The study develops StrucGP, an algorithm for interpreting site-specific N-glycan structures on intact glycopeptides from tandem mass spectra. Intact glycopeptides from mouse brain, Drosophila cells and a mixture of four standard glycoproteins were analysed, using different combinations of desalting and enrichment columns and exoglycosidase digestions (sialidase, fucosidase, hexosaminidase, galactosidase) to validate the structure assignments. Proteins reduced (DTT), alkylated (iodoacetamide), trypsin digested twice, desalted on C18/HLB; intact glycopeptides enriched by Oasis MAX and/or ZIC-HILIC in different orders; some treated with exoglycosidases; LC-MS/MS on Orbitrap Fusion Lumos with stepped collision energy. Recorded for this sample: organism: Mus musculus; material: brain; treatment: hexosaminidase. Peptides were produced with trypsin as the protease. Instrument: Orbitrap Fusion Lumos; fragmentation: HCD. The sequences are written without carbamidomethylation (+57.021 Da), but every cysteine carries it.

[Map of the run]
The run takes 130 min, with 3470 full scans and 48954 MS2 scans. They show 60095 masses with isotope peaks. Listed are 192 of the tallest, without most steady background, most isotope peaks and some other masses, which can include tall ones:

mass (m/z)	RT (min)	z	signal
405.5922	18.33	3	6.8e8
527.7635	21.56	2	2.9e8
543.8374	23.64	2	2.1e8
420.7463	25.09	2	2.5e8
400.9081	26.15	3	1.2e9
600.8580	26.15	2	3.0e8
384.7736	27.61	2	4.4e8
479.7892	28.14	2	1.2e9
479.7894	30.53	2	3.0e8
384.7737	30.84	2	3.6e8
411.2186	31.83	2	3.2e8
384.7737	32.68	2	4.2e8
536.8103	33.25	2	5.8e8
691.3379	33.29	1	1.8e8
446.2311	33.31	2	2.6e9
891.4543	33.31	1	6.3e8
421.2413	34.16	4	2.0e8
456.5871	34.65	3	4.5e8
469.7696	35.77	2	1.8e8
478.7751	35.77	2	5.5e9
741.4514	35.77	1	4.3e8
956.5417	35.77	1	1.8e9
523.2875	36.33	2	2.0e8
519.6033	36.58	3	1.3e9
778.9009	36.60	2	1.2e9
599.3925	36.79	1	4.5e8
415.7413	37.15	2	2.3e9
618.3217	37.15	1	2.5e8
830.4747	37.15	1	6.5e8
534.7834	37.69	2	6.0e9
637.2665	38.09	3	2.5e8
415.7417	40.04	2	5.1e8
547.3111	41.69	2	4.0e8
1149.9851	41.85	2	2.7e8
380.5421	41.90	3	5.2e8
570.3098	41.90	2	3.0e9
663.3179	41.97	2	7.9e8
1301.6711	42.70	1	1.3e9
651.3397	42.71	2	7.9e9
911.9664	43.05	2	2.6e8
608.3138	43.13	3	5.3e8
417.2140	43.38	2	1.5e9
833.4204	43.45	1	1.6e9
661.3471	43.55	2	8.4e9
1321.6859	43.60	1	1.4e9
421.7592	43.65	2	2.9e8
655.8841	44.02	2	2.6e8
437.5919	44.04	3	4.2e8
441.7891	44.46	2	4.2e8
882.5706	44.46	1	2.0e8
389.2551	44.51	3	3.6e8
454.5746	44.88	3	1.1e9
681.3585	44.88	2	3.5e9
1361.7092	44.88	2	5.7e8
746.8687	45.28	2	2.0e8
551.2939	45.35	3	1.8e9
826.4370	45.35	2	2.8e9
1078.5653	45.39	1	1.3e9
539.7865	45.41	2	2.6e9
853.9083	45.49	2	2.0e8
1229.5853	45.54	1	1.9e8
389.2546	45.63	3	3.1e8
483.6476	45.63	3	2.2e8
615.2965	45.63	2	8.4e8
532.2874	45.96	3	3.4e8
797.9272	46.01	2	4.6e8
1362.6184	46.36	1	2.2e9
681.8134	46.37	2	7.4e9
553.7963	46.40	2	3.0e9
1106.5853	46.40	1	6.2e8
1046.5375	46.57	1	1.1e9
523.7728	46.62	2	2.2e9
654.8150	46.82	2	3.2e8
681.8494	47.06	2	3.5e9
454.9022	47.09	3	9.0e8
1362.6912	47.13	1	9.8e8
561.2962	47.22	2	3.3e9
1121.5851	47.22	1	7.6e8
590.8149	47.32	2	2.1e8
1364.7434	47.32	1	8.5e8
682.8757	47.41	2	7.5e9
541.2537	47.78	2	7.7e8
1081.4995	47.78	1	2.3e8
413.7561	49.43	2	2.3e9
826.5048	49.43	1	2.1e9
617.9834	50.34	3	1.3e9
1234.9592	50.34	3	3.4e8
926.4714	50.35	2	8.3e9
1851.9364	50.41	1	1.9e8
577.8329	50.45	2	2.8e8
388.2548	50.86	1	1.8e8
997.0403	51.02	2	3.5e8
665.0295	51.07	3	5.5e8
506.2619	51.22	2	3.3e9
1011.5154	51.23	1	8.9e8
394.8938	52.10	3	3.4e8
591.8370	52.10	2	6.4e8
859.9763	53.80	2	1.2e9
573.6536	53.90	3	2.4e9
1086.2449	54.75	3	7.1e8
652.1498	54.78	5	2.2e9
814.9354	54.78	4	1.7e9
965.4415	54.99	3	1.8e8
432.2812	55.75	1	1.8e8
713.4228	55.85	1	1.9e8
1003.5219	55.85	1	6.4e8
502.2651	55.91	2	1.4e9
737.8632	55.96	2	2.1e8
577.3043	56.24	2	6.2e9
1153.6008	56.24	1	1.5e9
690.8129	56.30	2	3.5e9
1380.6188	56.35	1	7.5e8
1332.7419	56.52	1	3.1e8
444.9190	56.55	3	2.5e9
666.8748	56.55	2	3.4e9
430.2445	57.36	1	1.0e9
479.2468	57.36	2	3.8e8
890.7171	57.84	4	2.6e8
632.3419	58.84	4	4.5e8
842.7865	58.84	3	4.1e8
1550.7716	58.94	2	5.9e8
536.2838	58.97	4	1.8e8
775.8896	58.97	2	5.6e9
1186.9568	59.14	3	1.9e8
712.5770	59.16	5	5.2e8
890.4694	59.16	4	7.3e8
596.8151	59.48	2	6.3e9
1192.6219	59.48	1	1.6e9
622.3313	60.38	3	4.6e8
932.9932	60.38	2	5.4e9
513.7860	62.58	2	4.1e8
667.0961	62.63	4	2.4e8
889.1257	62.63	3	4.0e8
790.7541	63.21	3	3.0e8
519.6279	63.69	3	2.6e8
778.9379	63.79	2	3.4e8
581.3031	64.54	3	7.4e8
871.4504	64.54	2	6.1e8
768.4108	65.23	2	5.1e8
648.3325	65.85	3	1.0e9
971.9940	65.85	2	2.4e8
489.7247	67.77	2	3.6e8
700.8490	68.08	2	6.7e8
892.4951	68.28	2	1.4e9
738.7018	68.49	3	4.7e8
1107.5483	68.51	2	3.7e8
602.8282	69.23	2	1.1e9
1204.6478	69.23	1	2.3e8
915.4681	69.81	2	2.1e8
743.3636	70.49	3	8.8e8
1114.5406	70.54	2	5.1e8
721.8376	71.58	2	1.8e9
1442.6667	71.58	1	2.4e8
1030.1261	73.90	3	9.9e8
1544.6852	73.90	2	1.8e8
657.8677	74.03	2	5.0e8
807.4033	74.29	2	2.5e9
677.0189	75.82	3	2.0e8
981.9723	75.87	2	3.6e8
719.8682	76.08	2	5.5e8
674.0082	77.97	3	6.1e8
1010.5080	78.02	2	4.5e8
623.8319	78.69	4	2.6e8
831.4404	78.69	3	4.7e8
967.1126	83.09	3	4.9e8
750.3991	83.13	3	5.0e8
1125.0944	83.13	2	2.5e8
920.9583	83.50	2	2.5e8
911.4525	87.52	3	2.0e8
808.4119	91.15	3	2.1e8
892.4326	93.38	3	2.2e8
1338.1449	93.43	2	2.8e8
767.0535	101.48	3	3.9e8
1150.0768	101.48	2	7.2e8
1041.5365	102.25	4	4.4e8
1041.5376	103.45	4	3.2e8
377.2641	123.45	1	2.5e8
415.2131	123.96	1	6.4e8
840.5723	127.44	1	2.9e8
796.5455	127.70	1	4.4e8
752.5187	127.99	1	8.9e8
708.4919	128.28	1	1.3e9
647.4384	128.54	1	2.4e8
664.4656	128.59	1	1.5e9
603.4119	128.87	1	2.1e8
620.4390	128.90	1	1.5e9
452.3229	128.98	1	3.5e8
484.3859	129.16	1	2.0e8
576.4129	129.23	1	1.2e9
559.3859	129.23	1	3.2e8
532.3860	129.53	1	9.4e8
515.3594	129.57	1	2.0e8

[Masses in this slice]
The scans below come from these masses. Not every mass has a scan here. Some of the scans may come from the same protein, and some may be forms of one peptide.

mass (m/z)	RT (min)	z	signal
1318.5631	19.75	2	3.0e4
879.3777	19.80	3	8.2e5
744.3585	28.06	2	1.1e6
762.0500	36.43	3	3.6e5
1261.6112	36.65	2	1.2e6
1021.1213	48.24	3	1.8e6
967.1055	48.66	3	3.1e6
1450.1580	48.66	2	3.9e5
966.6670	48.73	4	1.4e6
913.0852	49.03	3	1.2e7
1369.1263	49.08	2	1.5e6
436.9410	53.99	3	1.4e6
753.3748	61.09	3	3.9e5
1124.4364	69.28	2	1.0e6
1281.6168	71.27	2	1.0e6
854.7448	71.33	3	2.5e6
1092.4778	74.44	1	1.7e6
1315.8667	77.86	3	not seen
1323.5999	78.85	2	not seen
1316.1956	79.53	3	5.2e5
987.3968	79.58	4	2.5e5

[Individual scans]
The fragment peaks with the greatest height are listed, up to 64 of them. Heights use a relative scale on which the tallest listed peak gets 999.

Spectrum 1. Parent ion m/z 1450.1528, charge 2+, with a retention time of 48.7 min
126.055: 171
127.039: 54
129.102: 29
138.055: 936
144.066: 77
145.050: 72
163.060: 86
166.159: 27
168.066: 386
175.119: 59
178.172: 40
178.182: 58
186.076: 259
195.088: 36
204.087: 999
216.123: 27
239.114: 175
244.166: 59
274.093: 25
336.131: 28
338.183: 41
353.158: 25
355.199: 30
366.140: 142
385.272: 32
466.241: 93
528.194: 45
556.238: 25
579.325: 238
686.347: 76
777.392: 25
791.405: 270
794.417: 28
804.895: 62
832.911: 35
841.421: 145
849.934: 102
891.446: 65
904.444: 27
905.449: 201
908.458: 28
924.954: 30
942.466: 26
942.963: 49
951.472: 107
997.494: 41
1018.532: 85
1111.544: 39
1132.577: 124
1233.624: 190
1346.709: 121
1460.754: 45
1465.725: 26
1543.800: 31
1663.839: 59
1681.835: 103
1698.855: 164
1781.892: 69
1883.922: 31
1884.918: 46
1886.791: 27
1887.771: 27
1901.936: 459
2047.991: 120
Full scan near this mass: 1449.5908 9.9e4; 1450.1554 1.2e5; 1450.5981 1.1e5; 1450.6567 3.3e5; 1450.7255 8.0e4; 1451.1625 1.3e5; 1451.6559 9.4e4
Marked peaks: y1 175.12, y2 338.18, y4 579.33, y6 791.41, y7 905.45, y8 1018.53, y9 1132.58, y11 1346.71, y12 1460.75, b2 239.11, b3 353.16, b4 466.24, b7 794.42, b8 908.46, b11 1233.62, b3-NH3 336.13, b7-NH3 777.39, HexNAc fragment 138.06, HexNAc fragment 144.07, HexNAc-2H2O 168.07, HexNAc-H2O 186.08, HexNAc 204.09, HexHexNAc 366.14, Hex2HexNAc 528.19, Y0 2+ 849.93, Y1 2+ 951.47, Y0 1698.86, Y1 1901.94, Y1+Fuc 2047.99
Rank 1: THN(+1200.43)LTNLNPDLQYR
Probability correct: 90%
From: Neural cell adhesion molecule L1 (L1cam, P11627)

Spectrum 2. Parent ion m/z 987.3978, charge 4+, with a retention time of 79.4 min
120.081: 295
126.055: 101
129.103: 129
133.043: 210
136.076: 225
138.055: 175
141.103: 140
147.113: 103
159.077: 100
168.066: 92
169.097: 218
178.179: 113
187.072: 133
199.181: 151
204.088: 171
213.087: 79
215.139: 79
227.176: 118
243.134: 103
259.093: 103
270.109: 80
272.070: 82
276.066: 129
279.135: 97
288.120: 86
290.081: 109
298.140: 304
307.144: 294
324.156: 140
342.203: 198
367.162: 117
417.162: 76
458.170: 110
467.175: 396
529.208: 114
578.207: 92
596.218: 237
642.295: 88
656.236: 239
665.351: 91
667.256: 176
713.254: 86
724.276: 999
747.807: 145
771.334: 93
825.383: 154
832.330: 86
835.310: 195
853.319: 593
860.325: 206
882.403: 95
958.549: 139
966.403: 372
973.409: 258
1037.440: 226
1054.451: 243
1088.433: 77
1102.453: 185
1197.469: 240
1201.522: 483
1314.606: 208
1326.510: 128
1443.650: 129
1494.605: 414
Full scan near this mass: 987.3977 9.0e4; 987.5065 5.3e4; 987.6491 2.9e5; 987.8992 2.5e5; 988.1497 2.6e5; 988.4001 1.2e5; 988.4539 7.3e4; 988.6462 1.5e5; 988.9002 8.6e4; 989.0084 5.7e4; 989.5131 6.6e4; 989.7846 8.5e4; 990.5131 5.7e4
Marked peaks: y1 147.11, y2 307.14, y3 467.18, y4 596.22, y5 667.26, y6 724.28, y7 853.32, y8 966.40, y9 1037.44, y10 1197.47, y11 1326.51, y13 1494.61, y13 2+ 747.81, b2 227.18, b3 342.20, b6 665.35, b7 825.38, b8 882.40, b10 1054.45, b11 1201.52, b12 1314.61, b13 1443.65, y1-H2O 129.10, y4-H2O 578.21, y7-H2O 835.31, a2 199.18, int. PA-CO 141.10, int. TG 159.08, int. PA 169.10, int. GE 187.07, int. DP 213.09, int. IE-CO 215.14, int. IE 243.13, int. EE 259.09, int. ETG-H2O 270.11, int. EC-H2O 272.07, int. CD 276.07, int. ETG 288.12, int. EC 290.08, int. PAE 298.14, int. PPE 324.16, int. ETGE 417.16, int. PAEC 458.17, int. PAECA 529.21, int. PAECAL 642.30, int. PPECGN(+0.98) 656.24, imm. F 120.08, imm. C(cam) 133.04
Rank 1: LLDPPECGN(+0.98)GFIETGEECDCGTPAECALEGAECCK
Probability correct: 95%
From: Disintegrin and metalloproteinase domain-containing protein 22 (Adam22, Q9R1V6)

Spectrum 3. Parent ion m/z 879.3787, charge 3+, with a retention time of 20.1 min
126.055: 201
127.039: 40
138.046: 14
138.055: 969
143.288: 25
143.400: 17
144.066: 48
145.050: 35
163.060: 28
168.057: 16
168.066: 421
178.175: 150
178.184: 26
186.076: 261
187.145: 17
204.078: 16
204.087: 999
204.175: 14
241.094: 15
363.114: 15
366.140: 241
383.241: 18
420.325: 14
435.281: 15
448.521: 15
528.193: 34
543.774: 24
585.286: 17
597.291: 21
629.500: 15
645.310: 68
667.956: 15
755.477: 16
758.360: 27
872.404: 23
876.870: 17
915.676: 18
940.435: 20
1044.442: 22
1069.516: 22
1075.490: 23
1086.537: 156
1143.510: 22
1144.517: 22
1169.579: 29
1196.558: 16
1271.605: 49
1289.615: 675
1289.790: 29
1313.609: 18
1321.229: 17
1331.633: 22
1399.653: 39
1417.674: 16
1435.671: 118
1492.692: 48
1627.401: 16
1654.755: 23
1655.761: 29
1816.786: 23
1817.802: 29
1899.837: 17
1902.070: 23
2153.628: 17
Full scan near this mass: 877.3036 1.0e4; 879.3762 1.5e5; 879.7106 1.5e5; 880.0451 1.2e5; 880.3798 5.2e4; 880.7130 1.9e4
Marked peaks: y3 383.24, y7 758.36, y8 872.40, b9 940.44, a2 187.15, HexNAc fragment 138.06, HexNAc fragment 144.07, HexNAc-2H2O 168.07, HexNAc-H2O 186.08, HexNAc 204.09, HexHexNAc 366.14, Hex2HexNAc 528.19, Y0 2+ 543.77, Y1 2+ 645.31, Y0 1086.54, Y1 1289.62, Y1+Fuc 1435.67, Y2 1492.69, Y3 1654.76, Y4 1816.79, Y3 isotope 1655.76, Y4 isotope 1817.80
Rank 1: TLNCSGAHVK carrying about 1550 Da of N-glycan of unsettled composition
Probability correct: 90%
From: Disintegrin and metalloproteinase domain-containing protein 22 (Adam22, Q9R1V6)

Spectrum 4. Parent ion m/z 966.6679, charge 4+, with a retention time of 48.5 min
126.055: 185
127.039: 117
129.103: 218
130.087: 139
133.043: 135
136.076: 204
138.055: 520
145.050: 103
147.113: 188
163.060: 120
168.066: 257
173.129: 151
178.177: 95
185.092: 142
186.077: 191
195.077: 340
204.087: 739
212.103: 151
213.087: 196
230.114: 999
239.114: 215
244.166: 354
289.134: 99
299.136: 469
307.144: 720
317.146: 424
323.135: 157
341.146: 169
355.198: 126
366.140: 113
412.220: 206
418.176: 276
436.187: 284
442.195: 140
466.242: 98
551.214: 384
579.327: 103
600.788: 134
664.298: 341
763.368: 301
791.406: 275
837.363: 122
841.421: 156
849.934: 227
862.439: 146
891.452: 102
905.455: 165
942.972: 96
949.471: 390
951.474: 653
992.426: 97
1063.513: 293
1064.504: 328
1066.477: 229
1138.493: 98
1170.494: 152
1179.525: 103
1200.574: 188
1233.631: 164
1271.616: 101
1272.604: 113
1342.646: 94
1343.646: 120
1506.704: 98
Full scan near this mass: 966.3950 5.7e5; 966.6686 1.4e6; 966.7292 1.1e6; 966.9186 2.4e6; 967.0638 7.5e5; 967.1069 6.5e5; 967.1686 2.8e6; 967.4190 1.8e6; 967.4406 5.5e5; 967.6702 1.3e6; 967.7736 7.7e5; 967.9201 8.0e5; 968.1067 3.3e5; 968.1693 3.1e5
Marked peaks: y4 579.33, y6 791.41, y7 905.46, b2 239.11, b4 466.24, b11 1233.63, HexNAc fragment 138.06, HexNAc-2H2O 168.07, HexNAc-H2O 186.08, HexNAc 204.09, HexHexNAc 366.14, Y0 2+ 849.93, Y1 2+ 951.47, imm. Y 136.08
Rank 1: THNLTNLNPDLQYR plus an N-glycan near 2165 Da; its composition is open
Probability correct: 90%
From: Neural cell adhesion molecule L1 (L1cam, P11627)

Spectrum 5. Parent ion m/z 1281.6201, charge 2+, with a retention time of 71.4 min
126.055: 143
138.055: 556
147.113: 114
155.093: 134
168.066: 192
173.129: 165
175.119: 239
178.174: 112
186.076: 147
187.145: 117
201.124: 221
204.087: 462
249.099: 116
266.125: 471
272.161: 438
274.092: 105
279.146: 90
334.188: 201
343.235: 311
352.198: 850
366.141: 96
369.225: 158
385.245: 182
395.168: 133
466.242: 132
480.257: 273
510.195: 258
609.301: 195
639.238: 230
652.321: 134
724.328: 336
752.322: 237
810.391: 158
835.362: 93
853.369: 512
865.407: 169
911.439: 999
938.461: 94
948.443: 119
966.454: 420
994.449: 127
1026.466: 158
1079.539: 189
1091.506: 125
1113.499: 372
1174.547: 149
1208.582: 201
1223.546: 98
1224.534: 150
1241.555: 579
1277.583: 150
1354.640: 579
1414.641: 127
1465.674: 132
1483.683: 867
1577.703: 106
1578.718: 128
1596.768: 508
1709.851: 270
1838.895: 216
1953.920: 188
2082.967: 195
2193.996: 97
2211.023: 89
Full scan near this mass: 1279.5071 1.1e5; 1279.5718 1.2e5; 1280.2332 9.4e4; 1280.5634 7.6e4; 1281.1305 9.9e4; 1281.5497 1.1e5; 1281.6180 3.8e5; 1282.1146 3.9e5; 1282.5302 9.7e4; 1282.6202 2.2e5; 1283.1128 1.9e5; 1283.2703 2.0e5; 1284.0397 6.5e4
Marked peaks: y1 175.12, y3 466.24, y4 652.32, y6 810.39, y7 911.44, y8 1026.47, y9 1113.50, y10 1241.56, y11 1354.64, y12 1483.68, y13 1596.77, y14 1709.85, y15 1838.90, y16 1953.92, y17 2082.97, y18 2211.02, y19 2+ 1174.55, b3 352.20, b4 480.26, b5 609.30, b6 724.33, b7 853.37, b8 966.45, b9 1079.54, b10 1208.58, y10-H2O 1223.55, y10-NH3 1224.53, y12-H2O 1465.67, y18-NH3 2194.00, b3-H2O 334.19, b7-H2O 835.36, b8-H2O 948.44, a2 187.15, a8 938.46, int. HQ 266.13, int. HQE 395.17, int. HQED 510.20
Rank 1: TIHQEDELIEIQSDTGTWYQR
Probability correct: 99%
From: Synaptic vesicle glycoprotein 2A (Sv2a, Q9JIS5)

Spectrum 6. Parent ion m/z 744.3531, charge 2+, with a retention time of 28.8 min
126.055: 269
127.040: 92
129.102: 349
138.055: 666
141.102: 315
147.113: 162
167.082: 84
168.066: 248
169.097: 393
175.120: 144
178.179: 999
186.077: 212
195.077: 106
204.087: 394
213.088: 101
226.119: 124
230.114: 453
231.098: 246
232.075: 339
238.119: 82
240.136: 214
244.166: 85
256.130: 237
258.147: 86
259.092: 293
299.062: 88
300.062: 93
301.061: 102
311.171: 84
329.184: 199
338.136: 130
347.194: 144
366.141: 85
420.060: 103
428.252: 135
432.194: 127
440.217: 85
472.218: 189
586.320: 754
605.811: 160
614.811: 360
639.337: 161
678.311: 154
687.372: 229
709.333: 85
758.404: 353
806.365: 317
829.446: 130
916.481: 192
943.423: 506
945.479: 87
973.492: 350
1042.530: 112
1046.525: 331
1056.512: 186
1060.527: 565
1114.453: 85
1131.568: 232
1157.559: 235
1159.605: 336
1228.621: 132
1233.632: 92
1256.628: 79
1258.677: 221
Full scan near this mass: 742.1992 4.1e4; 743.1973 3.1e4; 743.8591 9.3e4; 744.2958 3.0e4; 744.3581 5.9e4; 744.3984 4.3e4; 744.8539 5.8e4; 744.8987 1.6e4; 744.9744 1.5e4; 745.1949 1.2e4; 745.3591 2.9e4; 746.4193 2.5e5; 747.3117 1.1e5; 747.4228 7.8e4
Marked peaks: y1 175.12, y6 678.31, y7 806.37, y8 943.42, y8 2+ 472.22, y9 1056.51, y10 1157.56, y11 1256.63, b2 232.08, b4 432.19
Rank 1: ACVTLHQEEASSR
Probability correct: 98%
From: Semaphorin-4D (Sema4d, O09126)
Looks chimeric with: EEPASGSAATPAAAEK, charge 2, m/z 743.86; its peaks: y1 147.11, b2 259.09, y3 347.19, y6 586.32, y7 687.37, y8 758.40, y9 829.45, y10 916.48, y11 973.49, y12 1060.53, y13 1131.57, y14 1228.62

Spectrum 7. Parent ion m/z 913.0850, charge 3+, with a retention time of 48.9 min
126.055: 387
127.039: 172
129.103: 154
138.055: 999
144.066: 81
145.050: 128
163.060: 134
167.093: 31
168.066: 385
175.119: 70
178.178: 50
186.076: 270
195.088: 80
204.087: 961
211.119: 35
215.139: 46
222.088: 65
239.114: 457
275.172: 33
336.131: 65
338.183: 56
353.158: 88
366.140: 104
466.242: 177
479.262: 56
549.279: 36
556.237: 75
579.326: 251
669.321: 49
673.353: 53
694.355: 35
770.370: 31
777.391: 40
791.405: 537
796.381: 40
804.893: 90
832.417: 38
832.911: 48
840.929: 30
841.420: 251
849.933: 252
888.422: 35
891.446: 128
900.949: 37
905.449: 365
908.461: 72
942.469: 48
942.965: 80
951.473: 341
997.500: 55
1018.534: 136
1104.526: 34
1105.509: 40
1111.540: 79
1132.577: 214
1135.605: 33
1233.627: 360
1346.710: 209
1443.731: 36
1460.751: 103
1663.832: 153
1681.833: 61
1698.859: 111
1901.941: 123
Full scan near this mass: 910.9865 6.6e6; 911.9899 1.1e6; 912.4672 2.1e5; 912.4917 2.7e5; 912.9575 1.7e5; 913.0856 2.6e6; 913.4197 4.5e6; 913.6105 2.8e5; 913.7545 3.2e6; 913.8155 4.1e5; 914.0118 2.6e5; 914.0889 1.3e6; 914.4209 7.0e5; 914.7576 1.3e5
Marked peaks: y1 175.12, y2 338.18, y4 579.33, y5 694.36, y6 791.41, y7 905.45, y8 1018.53, y9 1132.58, y11 1346.71, y12 1460.75, b2 239.11, b3 353.16, b4 466.24, b8 908.46, b11 1233.63, y7-NH3 888.42, y12-NH3 1443.73, b3-NH3 336.13, b5-H2O 549.28, b7-NH3 777.39, a2 211.12, HexNAc fragment 138.06, HexNAc fragment 144.07, HexNAc-2H2O 168.07, HexNAc-H2O 186.08, HexNAc 204.09, HexHexNAc 366.14, Y0 2+ 849.93, Y1 2+ 951.47, Y0 1698.86, Y1 1901.94, int. LT 215.14
Rank 1: THNLTNLNPDLQYR carrying about 1038 Da of N-glycan of unsettled composition
Probability correct: 90%
From: Neural cell adhesion molecule L1 (L1cam, P11627)

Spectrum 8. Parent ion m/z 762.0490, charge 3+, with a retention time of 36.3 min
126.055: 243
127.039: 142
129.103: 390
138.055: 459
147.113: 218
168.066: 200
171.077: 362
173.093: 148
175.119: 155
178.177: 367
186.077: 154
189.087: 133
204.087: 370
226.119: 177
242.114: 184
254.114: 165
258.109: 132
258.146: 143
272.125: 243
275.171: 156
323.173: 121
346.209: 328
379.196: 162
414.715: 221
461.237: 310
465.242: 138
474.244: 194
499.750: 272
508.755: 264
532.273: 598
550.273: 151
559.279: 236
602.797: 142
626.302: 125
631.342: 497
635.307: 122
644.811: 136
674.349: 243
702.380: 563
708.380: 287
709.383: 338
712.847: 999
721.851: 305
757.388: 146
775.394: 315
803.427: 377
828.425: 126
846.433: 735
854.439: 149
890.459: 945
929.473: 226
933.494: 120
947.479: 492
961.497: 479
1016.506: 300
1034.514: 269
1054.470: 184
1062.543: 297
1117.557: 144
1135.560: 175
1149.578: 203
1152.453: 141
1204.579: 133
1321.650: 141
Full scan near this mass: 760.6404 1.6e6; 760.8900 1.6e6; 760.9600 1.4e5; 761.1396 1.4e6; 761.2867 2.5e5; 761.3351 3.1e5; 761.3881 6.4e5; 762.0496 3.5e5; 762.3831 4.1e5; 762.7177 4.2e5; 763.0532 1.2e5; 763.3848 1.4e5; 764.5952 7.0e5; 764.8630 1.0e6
Marked peaks: y1 147.11, y2 275.17, y3 346.21, y4 461.24, y5 532.27, y6 631.34, y7 702.38, y8 803.43, y9 890.46, y10 961.50, y11 1062.54, y12 1149.58, b7 674.35, b8 775.39, b9 846.43, b10 947.48, b10 2+ 474.24, b11 1034.51, b12 1135.56, y1-H2O 129.10, y2-NH3 258.15, b8-H2O 757.39, b8-H2O 2+ 379.20, b9-H2O 828.43, b9-H2O 2+ 414.72, b10-H2O 929.47, b10-H2O 2+ 465.24, b11-H2O 1016.51, b11-H2O 2+ 508.76, b12-H2O 1117.56, b12-H2O 2+ 559.28, b13-H2O 1204.58, b13-H2O 2+ 602.80, int. TS-H2O 171.08, int. AT 173.09, int. TS 189.09, int. ADA 258.11
Rank 1: KGTTTNATATSTSTASTAVADAQK
Probability correct: 99%
From: SAP30-binding protein (Sap30bp, Q02614)

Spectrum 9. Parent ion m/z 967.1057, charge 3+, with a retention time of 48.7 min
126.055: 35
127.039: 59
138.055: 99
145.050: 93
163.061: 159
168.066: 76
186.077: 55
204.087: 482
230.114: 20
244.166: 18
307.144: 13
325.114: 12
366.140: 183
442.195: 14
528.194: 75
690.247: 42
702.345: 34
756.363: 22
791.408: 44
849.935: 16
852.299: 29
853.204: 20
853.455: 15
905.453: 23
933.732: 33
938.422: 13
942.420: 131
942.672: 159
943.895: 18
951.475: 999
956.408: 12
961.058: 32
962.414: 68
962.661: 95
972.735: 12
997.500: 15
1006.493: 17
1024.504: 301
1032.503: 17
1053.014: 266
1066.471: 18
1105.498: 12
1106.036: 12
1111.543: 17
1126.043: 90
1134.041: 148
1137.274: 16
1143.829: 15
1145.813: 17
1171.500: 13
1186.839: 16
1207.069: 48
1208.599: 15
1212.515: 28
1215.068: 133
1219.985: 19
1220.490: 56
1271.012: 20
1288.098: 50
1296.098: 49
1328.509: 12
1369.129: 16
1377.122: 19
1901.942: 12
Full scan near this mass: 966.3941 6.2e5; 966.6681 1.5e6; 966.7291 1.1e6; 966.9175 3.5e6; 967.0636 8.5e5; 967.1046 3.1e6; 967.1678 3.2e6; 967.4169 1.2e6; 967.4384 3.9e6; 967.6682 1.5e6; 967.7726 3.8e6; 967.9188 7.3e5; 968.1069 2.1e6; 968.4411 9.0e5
Marked peaks: none
Rank 1: unassigned

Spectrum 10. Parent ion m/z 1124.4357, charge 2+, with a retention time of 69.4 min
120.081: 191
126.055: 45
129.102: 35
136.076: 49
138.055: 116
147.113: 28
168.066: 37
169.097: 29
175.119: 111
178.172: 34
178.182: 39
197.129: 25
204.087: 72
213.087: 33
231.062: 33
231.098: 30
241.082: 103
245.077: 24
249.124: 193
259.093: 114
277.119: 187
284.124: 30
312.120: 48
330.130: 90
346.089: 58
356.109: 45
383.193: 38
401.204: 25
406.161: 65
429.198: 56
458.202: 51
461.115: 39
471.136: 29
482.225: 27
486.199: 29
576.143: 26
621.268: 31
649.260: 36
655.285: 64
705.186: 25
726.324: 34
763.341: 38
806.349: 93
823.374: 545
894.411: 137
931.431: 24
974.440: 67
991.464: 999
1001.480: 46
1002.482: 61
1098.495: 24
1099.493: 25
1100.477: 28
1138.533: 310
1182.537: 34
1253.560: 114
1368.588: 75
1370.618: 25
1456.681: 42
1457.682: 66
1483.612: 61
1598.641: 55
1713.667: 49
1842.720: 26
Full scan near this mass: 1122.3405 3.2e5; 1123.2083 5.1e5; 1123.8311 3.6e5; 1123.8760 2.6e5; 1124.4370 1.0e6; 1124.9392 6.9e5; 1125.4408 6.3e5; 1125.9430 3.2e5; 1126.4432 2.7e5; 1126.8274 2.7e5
Marked peaks: y1 175.12, y5 655.29, y6 726.32, y7 823.37, y8 894.41, y9 991.46, y10 1138.53, y11 1253.56, y12 1368.59, y13 1483.61, y14 1598.64, y15 1713.67, y16 1842.72, b2 277.12, b3 406.16, y7-NH3 806.35, y9-NH3 974.44, a2 249.12, int. PA 169.10, int. DD 231.06, int. EE-CO 231.10, int. EE-H2O 241.08, int. ED 245.08, int. EE 259.09, int. DDD 346.09, int. DDDD 461.12, int. PAD(-18.01)GY 486.20, int. PAD(-18.01)GYY 649.26, imm. F 120.08, imm. Y 136.08
Rank 1: FEEEDDDDDFPAPAD(-18.01)GYYR
Probability correct: 85%
From: Synaptic vesicle glycoprotein 2A (Sv2a, Q9JIS5)

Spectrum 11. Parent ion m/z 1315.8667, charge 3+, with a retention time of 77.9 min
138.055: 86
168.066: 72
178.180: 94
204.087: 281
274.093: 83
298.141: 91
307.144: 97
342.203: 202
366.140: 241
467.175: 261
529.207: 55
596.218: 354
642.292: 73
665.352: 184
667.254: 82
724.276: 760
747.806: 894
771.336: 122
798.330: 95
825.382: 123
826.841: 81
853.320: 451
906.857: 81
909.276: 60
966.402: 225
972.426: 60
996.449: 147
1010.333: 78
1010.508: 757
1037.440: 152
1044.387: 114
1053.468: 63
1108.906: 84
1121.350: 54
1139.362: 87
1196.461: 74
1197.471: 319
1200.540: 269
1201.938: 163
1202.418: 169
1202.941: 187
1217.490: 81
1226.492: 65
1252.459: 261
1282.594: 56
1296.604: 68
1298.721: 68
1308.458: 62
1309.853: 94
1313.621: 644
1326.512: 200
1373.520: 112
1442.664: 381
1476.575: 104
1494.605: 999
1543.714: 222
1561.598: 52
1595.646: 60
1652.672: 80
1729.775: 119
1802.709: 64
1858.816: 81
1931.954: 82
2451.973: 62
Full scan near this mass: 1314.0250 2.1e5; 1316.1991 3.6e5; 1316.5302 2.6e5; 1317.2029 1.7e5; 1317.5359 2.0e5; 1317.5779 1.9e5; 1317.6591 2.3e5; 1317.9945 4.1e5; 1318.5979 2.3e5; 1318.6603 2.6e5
Against scan 2, the neutral mass is about 0.98 Da lighter. Recurring here: scan 2's y6, y7, y8, y9, y10, y11, y13 and y13 2+. Shifted by that mass: that scan's b10 to 1053.47, b11 to 1200.54, b12 to 1313.62, b13 to 1442.66.
Marked peaks: y2 307.14, y3 467.18, y4 596.22, y5 667.25, y6 724.28, y7 853.32, y8 966.40, y9 1037.44, y10 1197.47, y11 1326.51, y13 1494.61, y13 2+ 747.81, y14 1595.65, y14 2+ 798.33, y15 1652.67, y15 2+ 826.84, y16 2+ 906.86, y18 2+ 1044.39, y19 2+ 1108.91, y21 2+ 1201.94, y22 2+ 1252.46, y24 2+ 1373.52, y32 2+ 1802.71, b3 342.20, b6 665.35, b7 825.38, b9 996.45, b10 1053.47, b11 1200.54, b12 1313.62, b13 1442.66, b14 1543.71, b16 1729.78, b17 1858.82, b22 2451.97, b12-NH3 1296.60, prec-H2O 3+ 1309.85, int. PAE 298.14, int. PAECA 529.21, int. PAECAL 642.29
Rank 1: LLDPPECGNGFIETGEECDCGTPAECALEGAECCK
Probability correct: 99%
From: Disintegrin and metalloproteinase domain-containing protein 22 (Adam22, Q9R1V6)

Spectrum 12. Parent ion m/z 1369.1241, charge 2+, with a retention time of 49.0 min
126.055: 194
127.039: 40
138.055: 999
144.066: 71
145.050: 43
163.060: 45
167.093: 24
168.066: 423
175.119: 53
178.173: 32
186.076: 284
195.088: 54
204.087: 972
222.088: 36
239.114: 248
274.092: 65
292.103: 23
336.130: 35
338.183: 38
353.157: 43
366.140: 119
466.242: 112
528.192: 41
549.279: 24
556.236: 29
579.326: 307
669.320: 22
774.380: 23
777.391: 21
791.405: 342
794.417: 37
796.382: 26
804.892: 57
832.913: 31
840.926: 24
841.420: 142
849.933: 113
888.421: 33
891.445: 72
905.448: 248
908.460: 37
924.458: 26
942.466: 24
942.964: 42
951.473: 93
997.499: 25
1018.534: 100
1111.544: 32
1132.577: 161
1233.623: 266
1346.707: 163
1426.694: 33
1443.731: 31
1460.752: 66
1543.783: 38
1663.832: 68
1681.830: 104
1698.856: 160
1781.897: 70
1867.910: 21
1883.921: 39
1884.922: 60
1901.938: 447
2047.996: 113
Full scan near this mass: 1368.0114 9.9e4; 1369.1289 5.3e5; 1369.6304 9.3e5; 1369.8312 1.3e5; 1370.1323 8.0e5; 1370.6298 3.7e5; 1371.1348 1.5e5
Marked peaks: y1 175.12, y2 338.18, y4 579.33, y6 791.41, y7 905.45, y8 1018.53, y9 1132.58, y11 1346.71, y12 1460.75, b2 239.11, b3 353.16, b4 466.24, b7 794.42, b8 908.46, b11 1233.62, y6-NH3 774.38, y7-NH3 888.42, y12-NH3 1443.73, b3-NH3 336.13, b5-H2O 549.28, b7-NH3 777.39, HexNAc fragment 138.06, HexNAc fragment 144.07, HexNAc-2H2O 168.07, HexNAc-H2O 186.08, HexNAc 204.09, HexHexNAc 366.14, Hex2HexNAc 528.19, Y0 2+ 849.93, Y1 2+ 951.47, Y0 1698.86, Y1 1901.94, Y1+Fuc 2048.00
Rank 1: THNLTNLNPDLQYR carrying about 1038 Da of N-glycan of unsettled composition
Probability correct: 90%
From: Neural cell adhesion molecule L1 (L1cam, P11627)

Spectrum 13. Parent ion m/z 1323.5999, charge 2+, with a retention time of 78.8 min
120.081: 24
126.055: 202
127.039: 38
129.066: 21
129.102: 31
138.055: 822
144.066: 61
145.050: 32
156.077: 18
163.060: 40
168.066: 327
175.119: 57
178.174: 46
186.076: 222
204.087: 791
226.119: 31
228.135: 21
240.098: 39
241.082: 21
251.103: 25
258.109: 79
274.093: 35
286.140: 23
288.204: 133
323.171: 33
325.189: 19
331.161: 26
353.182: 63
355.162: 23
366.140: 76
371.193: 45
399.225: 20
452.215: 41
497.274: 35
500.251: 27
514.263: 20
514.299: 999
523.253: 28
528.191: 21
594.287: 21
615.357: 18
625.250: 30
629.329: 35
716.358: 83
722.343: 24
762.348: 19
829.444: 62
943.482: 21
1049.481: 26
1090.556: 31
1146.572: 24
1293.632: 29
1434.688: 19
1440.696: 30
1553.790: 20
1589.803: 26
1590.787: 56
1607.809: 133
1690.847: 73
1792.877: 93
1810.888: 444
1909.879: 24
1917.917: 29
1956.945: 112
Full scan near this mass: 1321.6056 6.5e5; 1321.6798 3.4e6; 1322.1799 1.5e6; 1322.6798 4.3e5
Marked peaks: y1 175.12, y2 288.20, y4 514.30, y5 629.33, y6 716.36, y7 829.44, y8 943.48, y9 1090.56, b2 258.11, b3 371.19, y4-NH3 497.27, b2-H2O 240.10, b2-NH3 241.08, b3-H2O 353.18, b4-H2O 500.25, b6-NH3 762.35, HexNAc fragment 138.06, HexNAc fragment 144.07, HexNAc-2H2O 168.07, HexNAc-H2O 186.08, HexNAc 204.09, HexHexNAc 366.14, Hex2HexNAc 528.19, Y0 1607.81, Y1 1810.89, Y1+Fuc 1956.95, int. NL 228.14, imm. F 120.08
Rank 1: EQLFFN(+1038.38)LSDPELR
Probability correct: 90%
From: Neural cell adhesion molecule L1 (L1cam, P11627)

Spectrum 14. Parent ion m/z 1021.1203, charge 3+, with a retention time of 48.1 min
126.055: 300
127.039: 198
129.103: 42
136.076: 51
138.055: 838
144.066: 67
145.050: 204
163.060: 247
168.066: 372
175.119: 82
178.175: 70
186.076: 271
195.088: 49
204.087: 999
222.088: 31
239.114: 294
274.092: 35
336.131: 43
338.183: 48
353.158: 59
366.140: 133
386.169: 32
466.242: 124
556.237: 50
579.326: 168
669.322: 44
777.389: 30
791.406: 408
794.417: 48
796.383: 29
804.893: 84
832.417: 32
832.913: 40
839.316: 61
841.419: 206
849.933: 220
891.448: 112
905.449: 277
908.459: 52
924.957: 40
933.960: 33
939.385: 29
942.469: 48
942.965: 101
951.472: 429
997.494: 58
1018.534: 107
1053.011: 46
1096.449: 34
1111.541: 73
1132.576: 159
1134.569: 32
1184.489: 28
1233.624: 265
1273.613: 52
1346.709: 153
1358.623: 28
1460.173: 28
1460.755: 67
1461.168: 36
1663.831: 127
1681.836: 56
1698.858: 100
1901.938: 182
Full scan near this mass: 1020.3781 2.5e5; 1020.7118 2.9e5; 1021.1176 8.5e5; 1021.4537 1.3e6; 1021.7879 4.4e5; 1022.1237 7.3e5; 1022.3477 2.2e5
Marked peaks: y1 175.12, y2 338.18, y4 579.33, y6 791.41, y7 905.45, y8 1018.53, y9 1132.58, y11 1346.71, y12 1460.76, b2 239.11, b3 353.16, b4 466.24, b7 794.42, b8 908.46, b11 1233.62, b3-NH3 336.13, b7-NH3 777.39, HexNAc fragment 138.06, HexNAc fragment 144.07, HexNAc-2H2O 168.07, HexNAc-H2O 186.08, HexNAc 204.09, HexHexNAc 366.14, Y0 2+ 849.93, Y1 2+ 951.47, Y2 2+ 1053.01, Y0 1698.86, Y1 1901.94, imm. Y 136.08
Rank 1: THNLTNLNPDLQYR carrying about 1362 Da of N-glycan of unsettled composition
Probability correct: 90%
From: Neural cell adhesion molecule L1 (L1cam, P11627)

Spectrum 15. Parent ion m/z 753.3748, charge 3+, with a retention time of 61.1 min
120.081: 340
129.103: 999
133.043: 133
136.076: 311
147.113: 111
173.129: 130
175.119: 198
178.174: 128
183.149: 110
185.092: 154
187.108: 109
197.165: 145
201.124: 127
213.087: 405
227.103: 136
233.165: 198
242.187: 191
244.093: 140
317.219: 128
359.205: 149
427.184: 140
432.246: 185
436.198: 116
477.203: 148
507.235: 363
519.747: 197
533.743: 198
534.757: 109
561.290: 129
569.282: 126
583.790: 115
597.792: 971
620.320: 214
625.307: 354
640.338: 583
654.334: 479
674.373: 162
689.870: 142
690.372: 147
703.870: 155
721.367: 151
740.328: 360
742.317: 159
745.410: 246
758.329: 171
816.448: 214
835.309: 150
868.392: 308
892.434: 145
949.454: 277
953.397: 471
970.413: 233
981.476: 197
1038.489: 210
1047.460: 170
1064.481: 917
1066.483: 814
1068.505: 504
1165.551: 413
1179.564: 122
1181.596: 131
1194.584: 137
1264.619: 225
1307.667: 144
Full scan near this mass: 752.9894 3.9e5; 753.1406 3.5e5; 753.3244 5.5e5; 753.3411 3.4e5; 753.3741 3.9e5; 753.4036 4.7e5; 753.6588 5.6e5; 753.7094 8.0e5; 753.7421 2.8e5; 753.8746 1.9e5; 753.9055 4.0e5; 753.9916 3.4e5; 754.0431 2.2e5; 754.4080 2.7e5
Marked peaks: y1 147.11, y3 317.22, y4 432.25, y5 561.29, y6 674.37, y7 745.41, y8 816.45, y1-H2O 129.10, y2-H2O 242.19, y17-H2O 2+ 949.45, a2 187.11
Rank 1: VDKIEELDQENEAALEN(+0.98)GIK
Probability correct: 90%
From: Matrin-3 (Matr3, Q8K310)

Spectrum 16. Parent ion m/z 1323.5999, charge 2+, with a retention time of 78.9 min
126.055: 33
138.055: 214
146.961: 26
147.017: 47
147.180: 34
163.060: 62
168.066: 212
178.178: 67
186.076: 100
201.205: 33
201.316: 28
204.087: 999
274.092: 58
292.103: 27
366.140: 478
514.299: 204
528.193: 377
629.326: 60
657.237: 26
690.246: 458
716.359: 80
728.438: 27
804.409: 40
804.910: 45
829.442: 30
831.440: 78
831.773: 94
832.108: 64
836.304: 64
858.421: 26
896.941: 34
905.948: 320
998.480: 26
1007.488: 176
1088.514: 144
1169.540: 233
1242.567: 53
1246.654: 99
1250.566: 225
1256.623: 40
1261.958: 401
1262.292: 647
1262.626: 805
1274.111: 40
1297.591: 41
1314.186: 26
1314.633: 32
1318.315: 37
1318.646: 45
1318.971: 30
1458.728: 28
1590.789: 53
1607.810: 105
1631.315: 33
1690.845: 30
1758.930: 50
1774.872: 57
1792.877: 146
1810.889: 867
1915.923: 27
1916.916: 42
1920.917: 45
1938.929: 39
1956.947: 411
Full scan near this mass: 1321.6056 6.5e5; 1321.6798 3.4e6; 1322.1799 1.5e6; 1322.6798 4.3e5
Marked peaks: y4 514.30, y5 629.33, y6 716.36, y7 829.44, HexNAc fragment 138.06, HexNAc-2H2O 168.07, HexNAc-H2O 186.08, HexNAc 204.09, HexHexNAc 366.14, Hex2HexNAc 528.19, Y0 2+ 804.41, Y1 2+ 905.95, Y2 2+ 1007.49, Y3 2+ 1088.51, Y4 2+ 1169.54, Y5 2+ 1250.57, Y0 1607.81, Y1 1810.89, Y1+Fuc 1956.95, Y0 2+ isotope 804.91
Rank 1: EQLFFNLSDPELR with an N-glycan of about 1038 Da, composition not settled
Probability correct: 90%
From: Neural cell adhesion molecule L1 (L1cam, P11627)

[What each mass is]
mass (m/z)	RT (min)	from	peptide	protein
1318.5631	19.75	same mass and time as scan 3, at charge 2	TLNCSGAHVK with an N-glycan of about 1550 Da, composition not settled	Adam22
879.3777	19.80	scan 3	TLNCSGAHVK plus an N-glycan near 1550 Da; its composition is open	Adam22
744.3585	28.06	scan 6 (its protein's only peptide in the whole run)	ACVTLHQEEASSR	Sema4d (rests on one peptide)
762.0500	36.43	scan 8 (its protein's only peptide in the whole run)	KGTTTNATATSTSTASTAVADAQK	Sap30bp (rests on one peptide)
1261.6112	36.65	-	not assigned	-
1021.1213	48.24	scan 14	THNLTNLNPDLQYR with an N-glycan of about 1362 Da, composition not settled	L1cam
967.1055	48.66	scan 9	not assigned	-
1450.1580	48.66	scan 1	THN(+1200.43)LTNLNPDLQYR	L1cam
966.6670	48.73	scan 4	THNLTNLNPDLQYR carrying about 2165 Da of N-glycan of unsettled composition	L1cam
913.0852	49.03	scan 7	THNLTNLNPDLQYR with an N-glycan of about 1038 Da, composition not settled	L1cam
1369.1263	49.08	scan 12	THNLTNLNPDLQYR with an N-glycan of about 1038 Da, composition not settled	L1cam
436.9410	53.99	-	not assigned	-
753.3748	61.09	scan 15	VDKIEELDQENEAALEN(+0.98)GIK	Matr3
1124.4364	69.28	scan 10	FEEEDDDDDFPAPAD(-18.01)GYYR	Sv2a
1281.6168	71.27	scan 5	TIHQEDELIEIQSDTGTWYQR	Sv2a
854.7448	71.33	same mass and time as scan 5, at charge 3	TIHQEDELIEIQSDTGTWYQR	Sv2a
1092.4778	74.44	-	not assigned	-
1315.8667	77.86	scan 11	LLDPPECGNGFIETGEECDCGTPAECALEGAECCK	Adam22
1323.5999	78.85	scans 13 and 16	EQLFFN(+1038.38)LSDPELR	L1cam
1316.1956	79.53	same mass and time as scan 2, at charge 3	LLDPPECGN(+0.98)GFIETGEECDCGTPAECALEGAECCK	Adam22
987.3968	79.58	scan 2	LLDPPECGN(+0.98)GFIETGEECDCGTPAECALEGAECCK	Adam22

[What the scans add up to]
- Scans 1, 4, 7, 12, 13, 14 and 16: 2 peptides of Neural cell adhesion molecule L1 (L1cam, P11627). These scans cover residues 963-989 of its 1260 residues.
- Scans 2, 3 and 11: 2 peptides of Disintegrin and metalloproteinase domain-containing protein 22 (Adam22, Q9R1V6). These scans cover residues 439-473 and 630-639 of its 904 residues.
- Scans 5 and 10: 2 peptides of Synaptic vesicle glycoprotein 2A (Sv2a, Q9JIS5). These scans cover residues 49-67 and 399-419 of its 742 residues.